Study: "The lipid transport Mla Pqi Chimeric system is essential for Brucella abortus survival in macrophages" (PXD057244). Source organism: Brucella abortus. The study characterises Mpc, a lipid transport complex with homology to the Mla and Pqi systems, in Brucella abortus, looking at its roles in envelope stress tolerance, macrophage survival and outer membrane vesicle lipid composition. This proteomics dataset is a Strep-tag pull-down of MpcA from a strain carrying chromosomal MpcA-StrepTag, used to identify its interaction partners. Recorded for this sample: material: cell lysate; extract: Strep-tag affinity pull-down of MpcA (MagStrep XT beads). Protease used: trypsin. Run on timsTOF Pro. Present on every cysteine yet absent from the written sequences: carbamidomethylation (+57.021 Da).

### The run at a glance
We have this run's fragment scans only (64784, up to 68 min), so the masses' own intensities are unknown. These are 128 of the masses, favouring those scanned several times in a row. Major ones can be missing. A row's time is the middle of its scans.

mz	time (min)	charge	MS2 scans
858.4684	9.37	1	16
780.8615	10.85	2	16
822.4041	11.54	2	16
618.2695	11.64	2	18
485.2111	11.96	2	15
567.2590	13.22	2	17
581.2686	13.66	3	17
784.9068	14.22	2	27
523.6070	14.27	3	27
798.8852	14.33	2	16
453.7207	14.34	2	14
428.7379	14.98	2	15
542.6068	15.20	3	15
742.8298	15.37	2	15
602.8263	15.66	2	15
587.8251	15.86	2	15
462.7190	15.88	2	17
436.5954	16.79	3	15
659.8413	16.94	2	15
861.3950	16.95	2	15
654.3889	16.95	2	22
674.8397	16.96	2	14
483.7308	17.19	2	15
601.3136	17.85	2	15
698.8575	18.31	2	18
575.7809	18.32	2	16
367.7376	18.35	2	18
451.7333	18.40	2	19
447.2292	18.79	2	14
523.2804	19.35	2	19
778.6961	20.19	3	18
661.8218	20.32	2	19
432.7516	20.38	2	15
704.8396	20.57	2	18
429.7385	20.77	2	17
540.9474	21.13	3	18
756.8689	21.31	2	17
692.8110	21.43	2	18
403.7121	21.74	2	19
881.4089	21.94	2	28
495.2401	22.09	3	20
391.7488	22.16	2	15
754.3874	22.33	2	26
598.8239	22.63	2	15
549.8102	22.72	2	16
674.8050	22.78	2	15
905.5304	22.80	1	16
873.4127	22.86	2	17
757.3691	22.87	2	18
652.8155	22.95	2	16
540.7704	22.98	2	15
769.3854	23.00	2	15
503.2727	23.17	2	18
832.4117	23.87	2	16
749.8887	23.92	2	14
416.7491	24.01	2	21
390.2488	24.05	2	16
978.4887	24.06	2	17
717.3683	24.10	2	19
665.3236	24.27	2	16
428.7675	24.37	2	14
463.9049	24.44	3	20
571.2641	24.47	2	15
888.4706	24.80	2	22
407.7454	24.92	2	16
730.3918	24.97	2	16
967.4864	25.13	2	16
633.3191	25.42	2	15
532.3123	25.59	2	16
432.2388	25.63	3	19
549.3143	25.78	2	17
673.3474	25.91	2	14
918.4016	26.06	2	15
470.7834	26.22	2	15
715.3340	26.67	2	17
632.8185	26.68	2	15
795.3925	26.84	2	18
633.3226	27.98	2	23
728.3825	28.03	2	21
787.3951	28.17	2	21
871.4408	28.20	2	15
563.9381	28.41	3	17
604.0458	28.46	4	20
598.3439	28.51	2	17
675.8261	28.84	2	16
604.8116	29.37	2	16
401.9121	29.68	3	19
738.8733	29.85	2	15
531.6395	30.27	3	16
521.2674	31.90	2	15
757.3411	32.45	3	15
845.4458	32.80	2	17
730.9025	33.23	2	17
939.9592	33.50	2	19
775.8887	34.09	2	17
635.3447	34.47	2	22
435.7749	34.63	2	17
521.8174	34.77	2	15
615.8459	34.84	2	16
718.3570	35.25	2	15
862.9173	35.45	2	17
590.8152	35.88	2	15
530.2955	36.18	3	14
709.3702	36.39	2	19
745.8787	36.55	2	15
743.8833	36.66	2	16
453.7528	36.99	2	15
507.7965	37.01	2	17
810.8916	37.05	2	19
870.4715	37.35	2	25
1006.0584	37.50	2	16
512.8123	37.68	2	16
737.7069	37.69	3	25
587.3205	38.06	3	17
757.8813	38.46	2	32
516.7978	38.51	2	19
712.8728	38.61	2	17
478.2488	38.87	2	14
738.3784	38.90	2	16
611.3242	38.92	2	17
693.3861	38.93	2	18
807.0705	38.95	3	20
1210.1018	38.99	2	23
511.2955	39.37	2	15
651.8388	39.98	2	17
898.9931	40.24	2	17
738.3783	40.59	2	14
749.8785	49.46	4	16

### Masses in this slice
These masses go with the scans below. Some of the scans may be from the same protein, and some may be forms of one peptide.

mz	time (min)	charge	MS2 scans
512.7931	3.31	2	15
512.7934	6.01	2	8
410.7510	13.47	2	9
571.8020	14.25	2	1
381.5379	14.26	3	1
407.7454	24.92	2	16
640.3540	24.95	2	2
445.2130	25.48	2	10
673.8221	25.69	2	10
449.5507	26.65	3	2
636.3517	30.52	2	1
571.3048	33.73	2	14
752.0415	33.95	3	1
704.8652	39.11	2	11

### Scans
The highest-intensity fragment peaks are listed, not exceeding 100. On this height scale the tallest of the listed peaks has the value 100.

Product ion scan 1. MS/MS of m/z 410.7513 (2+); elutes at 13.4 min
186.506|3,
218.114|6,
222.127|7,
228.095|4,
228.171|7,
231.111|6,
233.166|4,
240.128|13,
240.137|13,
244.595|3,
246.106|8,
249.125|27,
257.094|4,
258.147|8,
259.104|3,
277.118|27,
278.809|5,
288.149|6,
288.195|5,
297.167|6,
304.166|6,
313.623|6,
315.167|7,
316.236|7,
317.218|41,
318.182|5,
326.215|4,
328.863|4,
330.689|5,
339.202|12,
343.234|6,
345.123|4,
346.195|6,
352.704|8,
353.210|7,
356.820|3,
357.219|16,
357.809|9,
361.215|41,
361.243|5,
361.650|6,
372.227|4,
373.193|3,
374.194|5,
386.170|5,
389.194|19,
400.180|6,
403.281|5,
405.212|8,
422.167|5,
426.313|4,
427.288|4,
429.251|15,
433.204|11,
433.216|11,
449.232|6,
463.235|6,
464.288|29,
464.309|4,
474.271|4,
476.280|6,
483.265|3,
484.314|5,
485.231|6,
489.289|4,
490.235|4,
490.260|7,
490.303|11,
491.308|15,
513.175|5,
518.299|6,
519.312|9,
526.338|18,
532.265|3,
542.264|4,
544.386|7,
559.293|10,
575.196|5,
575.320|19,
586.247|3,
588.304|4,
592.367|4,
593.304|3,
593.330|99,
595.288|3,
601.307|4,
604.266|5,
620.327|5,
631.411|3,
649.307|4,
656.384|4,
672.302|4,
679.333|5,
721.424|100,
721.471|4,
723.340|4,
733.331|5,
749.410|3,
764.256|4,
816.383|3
Peak annotations: 228.171: b2, 249.125: internal-EF-CO, 258.147: internal-KE, 277.118: internal-EF, 297.167: y5 2+, 317.218: y3, 318.182: internal-FIG, 339.202: b3-H2O, 352.704: y6-NH3 2+, 357.219: b3, 361.215: y6 2+, 405.212: internal-KEF, 464.288: y4, 518.299: internal-KEFI, 575.320: y5-H2O, 593.330: y5, 656.384: b6-H2O, 721.424: y6
Putative IDs:
1. VKEFIGK: 80%
2. anything else: 20%

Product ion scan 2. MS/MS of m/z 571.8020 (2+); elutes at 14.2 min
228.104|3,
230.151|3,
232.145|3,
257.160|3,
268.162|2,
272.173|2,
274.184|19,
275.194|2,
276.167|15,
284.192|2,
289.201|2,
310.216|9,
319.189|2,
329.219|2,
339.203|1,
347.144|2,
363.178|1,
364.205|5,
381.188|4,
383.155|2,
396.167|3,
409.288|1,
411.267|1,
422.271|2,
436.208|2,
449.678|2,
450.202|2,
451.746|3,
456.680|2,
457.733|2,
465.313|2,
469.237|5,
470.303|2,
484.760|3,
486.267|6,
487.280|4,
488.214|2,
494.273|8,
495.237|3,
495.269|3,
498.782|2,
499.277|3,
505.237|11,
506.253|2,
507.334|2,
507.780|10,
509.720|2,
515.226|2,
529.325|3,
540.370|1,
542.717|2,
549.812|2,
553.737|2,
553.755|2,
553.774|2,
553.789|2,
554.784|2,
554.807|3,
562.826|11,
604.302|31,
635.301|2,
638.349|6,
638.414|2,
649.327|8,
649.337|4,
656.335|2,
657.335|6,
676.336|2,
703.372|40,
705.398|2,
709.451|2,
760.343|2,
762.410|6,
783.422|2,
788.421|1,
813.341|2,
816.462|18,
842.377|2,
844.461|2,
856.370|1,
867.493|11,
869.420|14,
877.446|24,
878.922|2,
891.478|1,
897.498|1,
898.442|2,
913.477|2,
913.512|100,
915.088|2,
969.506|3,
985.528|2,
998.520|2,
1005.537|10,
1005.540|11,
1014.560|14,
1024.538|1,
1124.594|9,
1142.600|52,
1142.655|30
Peak annotations: 257.160: y2-NH3, 274.184: y2, 363.178: b3-H2O, 381.188: b3, 469.237: y4-NH3, 486.267: y4, 494.273: b4, 649.327: y5, 657.335: b5, 762.410: y6, 869.420: b7, 877.446: y7, 1005.537: y8, 1142.600: p
Putative IDs:
1. HKDIYPDVR: 99%
Further peaks fit a co-eluting peptide: KTPIVVNDTR (2+), giving 230.151: b2, 276.167: y2, 505.237: y4, 604.302: y5, 703.372: y6, 816.462: y7, 867.493: b8, 913.512: y8, 1014.560: y9

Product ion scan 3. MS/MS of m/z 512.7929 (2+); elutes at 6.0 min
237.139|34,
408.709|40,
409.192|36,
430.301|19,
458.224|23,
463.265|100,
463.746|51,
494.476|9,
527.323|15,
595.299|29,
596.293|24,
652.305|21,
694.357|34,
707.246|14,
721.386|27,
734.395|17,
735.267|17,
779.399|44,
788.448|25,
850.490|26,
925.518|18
Peak annotations: 237.139: b2, 430.301: y4, 458.224: internal-DKDV, 463.265: y8 2+, 527.323: y5-H2O, 595.299: b5, 694.357: b6, 788.448: y7, 925.518: y8
Putative IDs:
1. VHDKDVIAK: 99%

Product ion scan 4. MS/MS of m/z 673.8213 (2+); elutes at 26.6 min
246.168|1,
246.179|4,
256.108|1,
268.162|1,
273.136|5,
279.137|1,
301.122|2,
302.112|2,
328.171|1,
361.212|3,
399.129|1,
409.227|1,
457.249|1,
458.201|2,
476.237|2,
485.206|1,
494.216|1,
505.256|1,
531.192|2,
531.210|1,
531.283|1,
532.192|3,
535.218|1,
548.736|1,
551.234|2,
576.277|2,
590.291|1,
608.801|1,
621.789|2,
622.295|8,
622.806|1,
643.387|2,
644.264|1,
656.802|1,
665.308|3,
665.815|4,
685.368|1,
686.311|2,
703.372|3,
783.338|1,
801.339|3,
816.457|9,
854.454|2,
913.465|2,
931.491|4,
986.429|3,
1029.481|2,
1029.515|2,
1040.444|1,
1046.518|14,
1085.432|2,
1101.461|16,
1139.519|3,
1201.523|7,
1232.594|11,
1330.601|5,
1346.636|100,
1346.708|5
Peak annotations: 246.179: y2, 273.136: a2, 361.212: y3, 399.129: b3-NH3, 457.249: y8-H2O 2+, 458.201: internal-ARDD, 476.237: y4, 485.206: b8-NH3 2+, 531.192: b4, 551.234: b9 2+, 644.264: b5, 665.308: p-NH3 2+, 665.815: p-NH3 2+ isotope, 685.368: y6-H2O, 703.372: y6, 816.457: y7, 913.465: y8-H2O, 931.491: y8, 986.429: b8, 1029.481: y9-NH3, 1046.518: y9, 1101.461: b9, 1232.594: y10, 1346.636: p
Putative IDs:
1. NWDDLARDDVK: 99%

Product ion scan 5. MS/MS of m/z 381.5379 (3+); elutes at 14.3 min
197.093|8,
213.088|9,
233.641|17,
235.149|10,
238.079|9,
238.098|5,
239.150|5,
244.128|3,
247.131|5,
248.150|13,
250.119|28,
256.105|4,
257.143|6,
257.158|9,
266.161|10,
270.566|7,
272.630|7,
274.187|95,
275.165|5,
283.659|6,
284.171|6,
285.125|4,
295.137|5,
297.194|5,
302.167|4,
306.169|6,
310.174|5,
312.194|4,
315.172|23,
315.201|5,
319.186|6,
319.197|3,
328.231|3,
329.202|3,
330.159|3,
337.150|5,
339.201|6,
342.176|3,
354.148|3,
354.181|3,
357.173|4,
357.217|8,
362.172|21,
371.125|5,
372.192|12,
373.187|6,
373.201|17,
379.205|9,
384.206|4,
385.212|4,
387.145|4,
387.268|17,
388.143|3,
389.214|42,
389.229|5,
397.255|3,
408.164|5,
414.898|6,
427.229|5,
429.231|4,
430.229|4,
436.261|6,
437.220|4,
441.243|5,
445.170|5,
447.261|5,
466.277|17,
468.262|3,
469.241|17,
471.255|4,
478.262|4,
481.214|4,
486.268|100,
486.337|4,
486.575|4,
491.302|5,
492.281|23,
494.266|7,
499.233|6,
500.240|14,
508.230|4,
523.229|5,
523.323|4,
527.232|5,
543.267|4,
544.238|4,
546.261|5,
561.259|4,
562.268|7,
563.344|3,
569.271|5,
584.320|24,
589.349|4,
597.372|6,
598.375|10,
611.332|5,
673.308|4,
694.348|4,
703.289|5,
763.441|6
The same neutral mass as scan 2, at another charge and at about the same time. The peaks in common include that scan's b4, y2 and y4.
Peak annotations: 248.150: b2-H2O, 257.158: y2-NH3, 266.161: b2, 274.187: y2, 372.192: y3-NH3, 373.201: y6-NH3 2+, 389.214: y3, 466.277: a4, 468.262: y4-H2O, 469.241: y4-NH3, 486.268: y4, 494.266: b4
Putative IDs:
1. HKDIYPDVR: 98%

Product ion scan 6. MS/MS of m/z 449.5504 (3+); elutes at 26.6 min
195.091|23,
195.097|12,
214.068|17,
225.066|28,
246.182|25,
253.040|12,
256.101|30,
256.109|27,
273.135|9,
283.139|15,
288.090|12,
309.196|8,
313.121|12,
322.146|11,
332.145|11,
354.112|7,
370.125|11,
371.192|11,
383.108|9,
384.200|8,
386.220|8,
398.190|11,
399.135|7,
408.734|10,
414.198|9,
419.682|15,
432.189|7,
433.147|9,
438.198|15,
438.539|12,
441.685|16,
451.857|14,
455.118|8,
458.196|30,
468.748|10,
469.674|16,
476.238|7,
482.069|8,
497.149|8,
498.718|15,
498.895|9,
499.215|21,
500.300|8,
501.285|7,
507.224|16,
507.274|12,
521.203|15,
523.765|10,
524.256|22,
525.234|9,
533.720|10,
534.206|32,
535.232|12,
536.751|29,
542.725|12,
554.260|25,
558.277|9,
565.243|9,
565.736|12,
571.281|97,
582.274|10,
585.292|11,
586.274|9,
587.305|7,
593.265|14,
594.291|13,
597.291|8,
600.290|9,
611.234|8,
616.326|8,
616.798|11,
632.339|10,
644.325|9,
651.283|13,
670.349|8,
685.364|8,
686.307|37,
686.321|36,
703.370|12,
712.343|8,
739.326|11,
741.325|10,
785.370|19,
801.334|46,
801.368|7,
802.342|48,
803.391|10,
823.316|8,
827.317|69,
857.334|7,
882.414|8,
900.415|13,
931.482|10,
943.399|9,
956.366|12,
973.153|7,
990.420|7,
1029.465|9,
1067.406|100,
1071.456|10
Same neutral mass as scan 4, at another charge and at about the same time. Recurring here: scan 4's y2, y4, y6 and y8.
Peak annotations: 246.182: y2, 273.135: a2, 399.135: b3-NH3, 408.734: y7 2+, 476.238: y4, 523.765: y9 2+, 542.725: b9-NH3 2+, 616.798: y10 2+, 632.339: y5, 685.364: y6-H2O, 703.370: y6, 931.482: y8, 1029.465: y9-NH3
Putative IDs:
1. NWDDLARDDVK: 90%

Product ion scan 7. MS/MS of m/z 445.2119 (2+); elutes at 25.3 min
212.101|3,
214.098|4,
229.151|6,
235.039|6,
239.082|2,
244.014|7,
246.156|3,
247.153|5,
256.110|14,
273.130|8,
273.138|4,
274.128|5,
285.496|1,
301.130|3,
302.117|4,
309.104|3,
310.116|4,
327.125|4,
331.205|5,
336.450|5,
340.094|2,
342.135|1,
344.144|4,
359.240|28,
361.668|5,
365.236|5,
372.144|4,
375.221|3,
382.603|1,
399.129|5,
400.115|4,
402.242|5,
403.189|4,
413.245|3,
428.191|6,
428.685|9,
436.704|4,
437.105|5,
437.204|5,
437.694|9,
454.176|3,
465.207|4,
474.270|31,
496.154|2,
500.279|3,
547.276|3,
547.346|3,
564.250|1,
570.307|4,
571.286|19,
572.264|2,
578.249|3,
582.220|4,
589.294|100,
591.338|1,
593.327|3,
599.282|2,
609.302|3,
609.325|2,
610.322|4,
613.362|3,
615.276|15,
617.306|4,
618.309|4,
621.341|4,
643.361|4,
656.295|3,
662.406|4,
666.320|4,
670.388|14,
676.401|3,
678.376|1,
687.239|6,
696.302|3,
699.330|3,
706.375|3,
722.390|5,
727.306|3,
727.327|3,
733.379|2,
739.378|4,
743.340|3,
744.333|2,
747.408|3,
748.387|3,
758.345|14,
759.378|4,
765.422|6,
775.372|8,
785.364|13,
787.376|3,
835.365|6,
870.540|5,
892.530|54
Against scan 4, this peptide measures about 457.22 Da lighter. Shifted by that mass: scan 4's y6 to 246.156 (y2 here), y7 to 359.240 (y3 here), y8 to 474.270 (y4 here), y9 to 589.294 (y5 here), y10 to 775.372 (y6 here).
Peak annotations: 246.156: y2, 273.138: a2, 301.130: b2, 344.144: internal-DDL, 359.240: y3, 399.129: b3-NH3, 474.270: y4, 571.286: y5-H2O, 572.264: y5-NH3, 589.294: y5, 758.345: y6-NH3, 775.372: y6
Putative IDs:
1. NWDDLAR: 99%

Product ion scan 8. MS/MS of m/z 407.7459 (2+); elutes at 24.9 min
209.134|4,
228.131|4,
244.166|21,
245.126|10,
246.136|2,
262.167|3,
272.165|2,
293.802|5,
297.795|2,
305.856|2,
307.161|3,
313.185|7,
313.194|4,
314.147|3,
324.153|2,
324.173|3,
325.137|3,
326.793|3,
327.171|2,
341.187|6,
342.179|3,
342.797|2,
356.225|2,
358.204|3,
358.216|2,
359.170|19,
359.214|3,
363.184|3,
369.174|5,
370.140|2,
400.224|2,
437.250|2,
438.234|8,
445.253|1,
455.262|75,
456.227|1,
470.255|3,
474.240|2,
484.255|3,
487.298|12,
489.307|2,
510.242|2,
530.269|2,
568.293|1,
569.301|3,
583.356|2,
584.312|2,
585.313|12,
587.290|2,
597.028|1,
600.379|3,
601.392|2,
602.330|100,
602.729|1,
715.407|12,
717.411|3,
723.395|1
Peak annotations: 228.131: y4 2+, 244.166: y2, 341.187: y3-NH3, 358.204: y3, 358.216: y6 2+, 359.170: internal-FPN, 437.250: y4-H2O, 438.234: y4-NH3, 455.262: y4, 456.227: internal-FPNP, 585.313: y5-NH3, 602.330: y5, 715.407: y6
Putative IDs:
1. VIFPNPK: 99%

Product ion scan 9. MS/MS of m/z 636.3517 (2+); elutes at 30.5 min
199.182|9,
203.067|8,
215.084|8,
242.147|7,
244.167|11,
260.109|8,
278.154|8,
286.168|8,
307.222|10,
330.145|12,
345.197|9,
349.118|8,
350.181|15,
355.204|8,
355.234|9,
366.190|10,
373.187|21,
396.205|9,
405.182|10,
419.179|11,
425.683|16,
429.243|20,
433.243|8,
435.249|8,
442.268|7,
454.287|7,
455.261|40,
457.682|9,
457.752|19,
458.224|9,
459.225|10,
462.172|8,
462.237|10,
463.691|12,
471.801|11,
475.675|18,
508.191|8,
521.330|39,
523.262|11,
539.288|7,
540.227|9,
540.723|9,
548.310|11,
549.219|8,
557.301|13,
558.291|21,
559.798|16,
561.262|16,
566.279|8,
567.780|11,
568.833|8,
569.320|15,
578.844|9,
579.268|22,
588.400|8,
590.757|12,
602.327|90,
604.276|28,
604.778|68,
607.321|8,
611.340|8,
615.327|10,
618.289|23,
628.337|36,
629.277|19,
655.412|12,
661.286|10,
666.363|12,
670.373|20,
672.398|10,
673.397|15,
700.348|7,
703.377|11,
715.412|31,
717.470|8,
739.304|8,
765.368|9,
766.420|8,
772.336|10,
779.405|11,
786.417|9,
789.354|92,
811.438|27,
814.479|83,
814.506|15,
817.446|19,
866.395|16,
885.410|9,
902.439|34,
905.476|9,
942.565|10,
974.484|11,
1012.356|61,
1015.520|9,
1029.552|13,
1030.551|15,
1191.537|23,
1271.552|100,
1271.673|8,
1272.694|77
Compared with scan 8, this peptide measures about 457.21 Da heavier. Shared peaks include scan 8's y2, y4, y5 and y6.
Peak annotations: 203.067: a2, 244.167: y2, 442.268: internal-DVKV, 455.261: y4, 457.752: b8 2+, 458.224: b4, 471.801: y8 2+, 521.330: y9 2+, 539.288: b5-H2O, 557.301: b5, 578.844: y10 2+, 602.327: y5, 670.373: b6, 715.412: y6, 814.479: y7, 817.446: b7, 942.565: y8
Putative IDs:
1. DDVKVIFPNPK: 99%

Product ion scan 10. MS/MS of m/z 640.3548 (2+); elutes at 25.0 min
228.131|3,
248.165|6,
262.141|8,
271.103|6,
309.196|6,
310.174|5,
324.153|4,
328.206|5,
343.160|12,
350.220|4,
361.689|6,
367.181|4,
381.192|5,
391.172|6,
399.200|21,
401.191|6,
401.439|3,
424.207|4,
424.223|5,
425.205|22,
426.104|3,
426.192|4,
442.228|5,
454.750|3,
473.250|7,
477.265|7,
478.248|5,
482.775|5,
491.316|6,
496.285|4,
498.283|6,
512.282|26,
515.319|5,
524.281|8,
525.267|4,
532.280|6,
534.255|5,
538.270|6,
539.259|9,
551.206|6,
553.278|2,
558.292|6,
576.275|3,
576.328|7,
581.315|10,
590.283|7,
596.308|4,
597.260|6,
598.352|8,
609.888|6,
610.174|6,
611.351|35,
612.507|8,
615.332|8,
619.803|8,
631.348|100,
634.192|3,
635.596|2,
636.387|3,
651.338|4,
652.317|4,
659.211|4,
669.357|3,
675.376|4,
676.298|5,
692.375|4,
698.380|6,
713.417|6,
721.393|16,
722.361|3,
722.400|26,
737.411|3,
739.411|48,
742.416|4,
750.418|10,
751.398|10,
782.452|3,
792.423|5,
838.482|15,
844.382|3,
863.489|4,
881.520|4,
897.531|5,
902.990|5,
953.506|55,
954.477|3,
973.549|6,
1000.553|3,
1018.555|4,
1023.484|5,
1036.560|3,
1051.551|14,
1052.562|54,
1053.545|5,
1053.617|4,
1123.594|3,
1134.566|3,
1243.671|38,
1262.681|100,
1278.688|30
Peak annotations: 228.131: b2, 262.141: y2, 309.196: b3-H2O, 310.174: b3-NH3, 343.160: internal-DVQ, 350.220: internal-VLH, 361.689: y6-NH3 2+, 381.192: y3-H2O, 399.200: y3, 424.223: b4-H2O, 425.205: b4-NH3, 442.228: b4, 477.265: y8 2+, 512.282: y4, 524.281: b5-NH3, 558.292: b10-H2O 2+, 576.328: y10 2+, 611.351: y5, 631.348: p-H2O 2+, 651.338: b6-H2O, 669.357: b6, 721.393: y6-H2O, 739.411: y6, 750.418: b7-H2O, 751.398: b7-NH3, 838.482: y7, 863.489: b8-H2O, 881.520: b8, 953.506: y8, 1000.553: b9-H2O, 1018.555: b9, 1052.562: y9
Putative IDs:
1. QVVDVQVLHDK: 99%

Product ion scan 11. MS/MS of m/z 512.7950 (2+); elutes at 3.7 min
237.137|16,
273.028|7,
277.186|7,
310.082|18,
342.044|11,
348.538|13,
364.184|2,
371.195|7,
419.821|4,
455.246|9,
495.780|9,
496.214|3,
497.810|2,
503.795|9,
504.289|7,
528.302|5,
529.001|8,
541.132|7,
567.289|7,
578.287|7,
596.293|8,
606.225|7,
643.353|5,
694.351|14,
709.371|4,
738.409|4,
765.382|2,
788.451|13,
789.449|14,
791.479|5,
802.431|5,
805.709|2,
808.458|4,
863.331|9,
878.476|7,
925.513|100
The same precursor as scan 3, but 2 min earlier. The peaks in common include scan 3's b2, b6, y7 and y8.
Peak annotations: 237.137: b2, 496.214: internal-HDKD, 503.795: p-H2O 2+, 504.289: p-NH3 2+, 528.302: y5-NH3, 694.351: b6, 788.451: y7, 878.476: b8, 925.513: y8
Putative IDs:
1. VHDKDVIAK: 95%

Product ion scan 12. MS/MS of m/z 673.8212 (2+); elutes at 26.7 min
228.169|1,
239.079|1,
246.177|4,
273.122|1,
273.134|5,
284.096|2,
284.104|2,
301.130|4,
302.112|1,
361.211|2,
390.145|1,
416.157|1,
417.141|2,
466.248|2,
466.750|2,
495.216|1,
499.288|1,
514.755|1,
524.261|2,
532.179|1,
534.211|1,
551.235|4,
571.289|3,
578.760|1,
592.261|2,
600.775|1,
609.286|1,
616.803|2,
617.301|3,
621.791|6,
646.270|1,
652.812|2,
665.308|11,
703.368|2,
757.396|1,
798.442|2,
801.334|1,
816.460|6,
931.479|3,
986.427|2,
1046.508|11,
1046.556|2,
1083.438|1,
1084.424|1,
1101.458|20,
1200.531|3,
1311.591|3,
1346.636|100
Same precursor as scan 4 and at about the same time. The peaks in common include that scan's b9, b9 2+, y2, y3, y6, y7, y8 and y9.
Peak annotations: 228.169: y2-H2O, 246.177: y2, 273.134: a2, 284.104: b2-NH3, 301.130: b2, 361.211: y3, 416.157: b3, 417.141: internal-WDD, 466.248: y8 2+, 466.750: y8 2+ isotope, 514.755: y9-H2O 2+, 551.235: b9 2+, 592.261: b10-NH3 2+, 600.775: b10 2+, 616.803: y10 2+, 617.301: y10 2+ isotope, 665.308: p-NH3 2+, 703.368: y6, 798.442: y7-H2O, 816.460: y7, 931.479: y8, 986.427: b8, 1046.508: y9, 1083.438: b9-H2O, 1084.424: b9-NH3, 1101.458: b9, 1200.531: b10, 1346.636: p
Putative IDs:
1. NWDDLARDDVK: 99%

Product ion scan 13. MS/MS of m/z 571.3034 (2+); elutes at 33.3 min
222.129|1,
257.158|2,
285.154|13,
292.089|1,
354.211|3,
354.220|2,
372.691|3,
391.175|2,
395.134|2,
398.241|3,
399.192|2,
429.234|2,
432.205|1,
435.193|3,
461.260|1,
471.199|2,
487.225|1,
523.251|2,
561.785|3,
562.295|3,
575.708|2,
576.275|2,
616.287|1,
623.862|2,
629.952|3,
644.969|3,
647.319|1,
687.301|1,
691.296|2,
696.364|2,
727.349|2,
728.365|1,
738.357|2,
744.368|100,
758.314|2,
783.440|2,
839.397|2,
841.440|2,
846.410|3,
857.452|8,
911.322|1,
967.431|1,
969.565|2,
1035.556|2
Peak annotations: 257.158: a3, 285.154: b3, 372.691: y6 2+, 398.241: b4, 429.234: y7 2+, 461.260: y3, 562.295: p-H2O 2+, 576.275: y4, 647.319: y5, 727.349: y6-NH3, 744.368: y6, 857.452: y7
Putative IDs:
1. GNLIPADWQK: 99%

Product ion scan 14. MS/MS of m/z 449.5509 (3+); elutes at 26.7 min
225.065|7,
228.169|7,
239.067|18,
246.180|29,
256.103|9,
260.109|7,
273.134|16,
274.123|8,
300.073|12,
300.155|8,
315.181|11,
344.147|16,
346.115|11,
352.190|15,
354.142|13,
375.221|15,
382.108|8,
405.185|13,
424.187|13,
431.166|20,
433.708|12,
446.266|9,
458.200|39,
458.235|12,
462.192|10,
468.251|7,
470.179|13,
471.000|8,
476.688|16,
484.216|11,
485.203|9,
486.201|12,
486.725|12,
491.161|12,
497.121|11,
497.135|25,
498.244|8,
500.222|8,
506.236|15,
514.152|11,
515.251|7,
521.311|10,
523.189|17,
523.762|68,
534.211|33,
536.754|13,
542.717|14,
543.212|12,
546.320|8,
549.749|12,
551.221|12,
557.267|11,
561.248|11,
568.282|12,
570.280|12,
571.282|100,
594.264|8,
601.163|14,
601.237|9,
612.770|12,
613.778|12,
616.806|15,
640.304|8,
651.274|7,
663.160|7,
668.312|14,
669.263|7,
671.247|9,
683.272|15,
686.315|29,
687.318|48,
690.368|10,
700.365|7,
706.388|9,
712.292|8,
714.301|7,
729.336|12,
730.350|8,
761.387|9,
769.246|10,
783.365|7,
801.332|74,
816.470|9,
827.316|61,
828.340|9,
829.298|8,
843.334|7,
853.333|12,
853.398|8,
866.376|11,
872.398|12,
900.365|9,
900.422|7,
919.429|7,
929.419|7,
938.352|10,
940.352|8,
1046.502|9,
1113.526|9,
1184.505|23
Same precursor as scan 6 and at about the same time. Recurring here: scan 6's y2, y9 2+ and y10 2+.
Peak annotations: 228.169: y2-H2O, 246.180: y2, 273.134: a2, 352.190: y6 2+, 485.203: b8-NH3 2+, 514.152: b4-NH3, 515.251: y9-NH3 2+, 523.762: y9 2+, 542.717: b9-NH3 2+, 616.806: y10 2+, 816.470: y7, 853.398: b7-H2O, 1046.502: y9
Putative IDs:
1. NWDDLARDDVK: 90%

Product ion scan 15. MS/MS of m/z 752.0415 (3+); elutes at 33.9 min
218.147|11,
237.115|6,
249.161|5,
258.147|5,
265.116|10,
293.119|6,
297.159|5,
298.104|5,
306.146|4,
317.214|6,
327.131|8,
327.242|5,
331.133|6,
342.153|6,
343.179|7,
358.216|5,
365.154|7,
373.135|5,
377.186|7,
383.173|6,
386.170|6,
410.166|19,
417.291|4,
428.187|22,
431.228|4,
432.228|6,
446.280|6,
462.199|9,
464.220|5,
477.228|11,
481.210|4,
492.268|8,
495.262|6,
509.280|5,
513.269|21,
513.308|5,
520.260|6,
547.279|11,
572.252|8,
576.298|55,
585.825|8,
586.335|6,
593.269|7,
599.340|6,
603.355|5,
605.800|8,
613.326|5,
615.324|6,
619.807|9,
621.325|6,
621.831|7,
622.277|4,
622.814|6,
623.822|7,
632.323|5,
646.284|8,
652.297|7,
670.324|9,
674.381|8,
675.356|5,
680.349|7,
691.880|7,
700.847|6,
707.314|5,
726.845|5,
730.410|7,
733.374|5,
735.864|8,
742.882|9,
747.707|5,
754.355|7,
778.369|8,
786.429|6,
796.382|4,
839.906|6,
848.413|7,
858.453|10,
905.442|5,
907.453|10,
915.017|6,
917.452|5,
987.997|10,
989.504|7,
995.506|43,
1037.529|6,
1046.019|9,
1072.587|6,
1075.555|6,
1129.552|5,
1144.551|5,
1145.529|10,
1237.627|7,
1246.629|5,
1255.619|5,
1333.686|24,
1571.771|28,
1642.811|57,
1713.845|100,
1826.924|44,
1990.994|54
Peak annotations: 258.147: y2-H2O, 265.116: b2, 306.146: internal-AYA, 410.166: b3-H2O, 428.187: b3, 462.199: internal-NEAF, 576.298: y5, 735.864: y13 2+, 839.906: b15 2+, 848.413: y16-H2O 2+, 905.442: y17-NH3 2+, 995.506: y18 2+, 1046.019: y19 2+, 1571.771: y14, 1642.811: y15, 1713.845: y16, 1826.924: y17
Putative IDs:
1. YTYLAATAYANEAFKGDKEK: 90%

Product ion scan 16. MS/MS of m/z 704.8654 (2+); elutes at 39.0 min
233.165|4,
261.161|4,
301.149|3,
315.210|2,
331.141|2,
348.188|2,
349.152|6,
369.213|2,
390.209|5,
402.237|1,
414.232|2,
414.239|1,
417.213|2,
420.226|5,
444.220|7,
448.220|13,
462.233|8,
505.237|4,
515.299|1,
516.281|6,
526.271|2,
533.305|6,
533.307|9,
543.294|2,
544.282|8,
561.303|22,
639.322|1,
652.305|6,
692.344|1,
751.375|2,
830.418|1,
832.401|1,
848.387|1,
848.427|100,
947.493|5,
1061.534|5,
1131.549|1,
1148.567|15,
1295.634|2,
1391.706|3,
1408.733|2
Peak annotations: 233.165: a2, 261.161: b2, 301.149: internal-SNV, 331.141: internal-FSN-H2O, 348.188: b3, 349.152: internal-FSN, 390.209: y4, 444.220: b4-H2O, 448.220: internal-FSNV, 462.233: b4, 505.237: y5, 533.307: a5, 543.294: b5-H2O, 544.282: b5-NH3, 561.303: b5, 639.322: y12-H2O 2+, 652.305: y6, 751.375: y7, 830.418: y8-H2O, 848.427: y8, 947.493: y9, 1061.534: y10, 1131.549: y11-NH3, 1148.567: y11, 1295.634: y12
Putative IDs:
1. IFSNVPVFDTGGR: 99%

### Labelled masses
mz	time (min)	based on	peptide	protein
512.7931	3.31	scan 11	VHDKDVIAK	Hypothetical sulfate ABC transporter, sulfate-binding protein (Q57CH1)
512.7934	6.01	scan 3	VHDKDVIAK	Hypothetical sulfate ABC transporter, sulfate-binding protein (Q57CH1)
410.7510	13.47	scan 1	VKEFIGK (uncertain)	Hypothetical sulfate ABC transporter, sulfate-binding protein (Q57CH1), if the peptide is right
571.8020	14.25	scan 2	HKDIYPDVR	Hypothetical sulfate ABC transporter, sulfate-binding protein (Q57CH1)
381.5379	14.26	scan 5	HKDIYPDVR	Hypothetical sulfate ABC transporter, sulfate-binding protein (Q57CH1)
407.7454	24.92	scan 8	VIFPNPK	Hypothetical sulfate ABC transporter, sulfate-binding protein (Q57CH1)
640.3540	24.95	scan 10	QVVDVQVLHDK	Hypothetical sulfate ABC transporter, sulfate-binding protein (Q57CH1)
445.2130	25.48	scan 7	NWDDLAR	Hypothetical sulfate ABC transporter, sulfate-binding protein (Q57CH1)
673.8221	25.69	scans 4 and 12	NWDDLARDDVK	Hypothetical sulfate ABC transporter, sulfate-binding protein (Q57CH1)
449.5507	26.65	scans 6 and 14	NWDDLARDDVK	Hypothetical sulfate ABC transporter, sulfate-binding protein (Q57CH1)
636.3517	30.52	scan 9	DDVKVIFPNPK	Hypothetical sulfate ABC transporter, sulfate-binding protein (Q57CH1)
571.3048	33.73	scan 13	GNLIPADWQK	Hypothetical sulfate ABC transporter, sulfate-binding protein (Q57CH1)
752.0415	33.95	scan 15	YTYLAATAYANEAFKGDKEK	Hypothetical sulfate ABC transporter, sulfate-binding protein (Q57CH1)
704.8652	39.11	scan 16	IFSNVPVFDTGGR	Hypothetical sulfate ABC transporter, sulfate-binding protein (Q57CH1)

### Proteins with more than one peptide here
- Scans 2, 3, 4, 5, 6, 7, 8, 9, 10, 11, 12, 13, 14, 15 and 16: 10 peptides of Hypothetical sulfate ABC transporter, sulfate-binding protein (BruAb1_1330, Q57CH1). These scans cover residues 87-107, 134-151, 158-177, 185-197 and 285-302 of its 334 residues. Scan 1 may belong here too.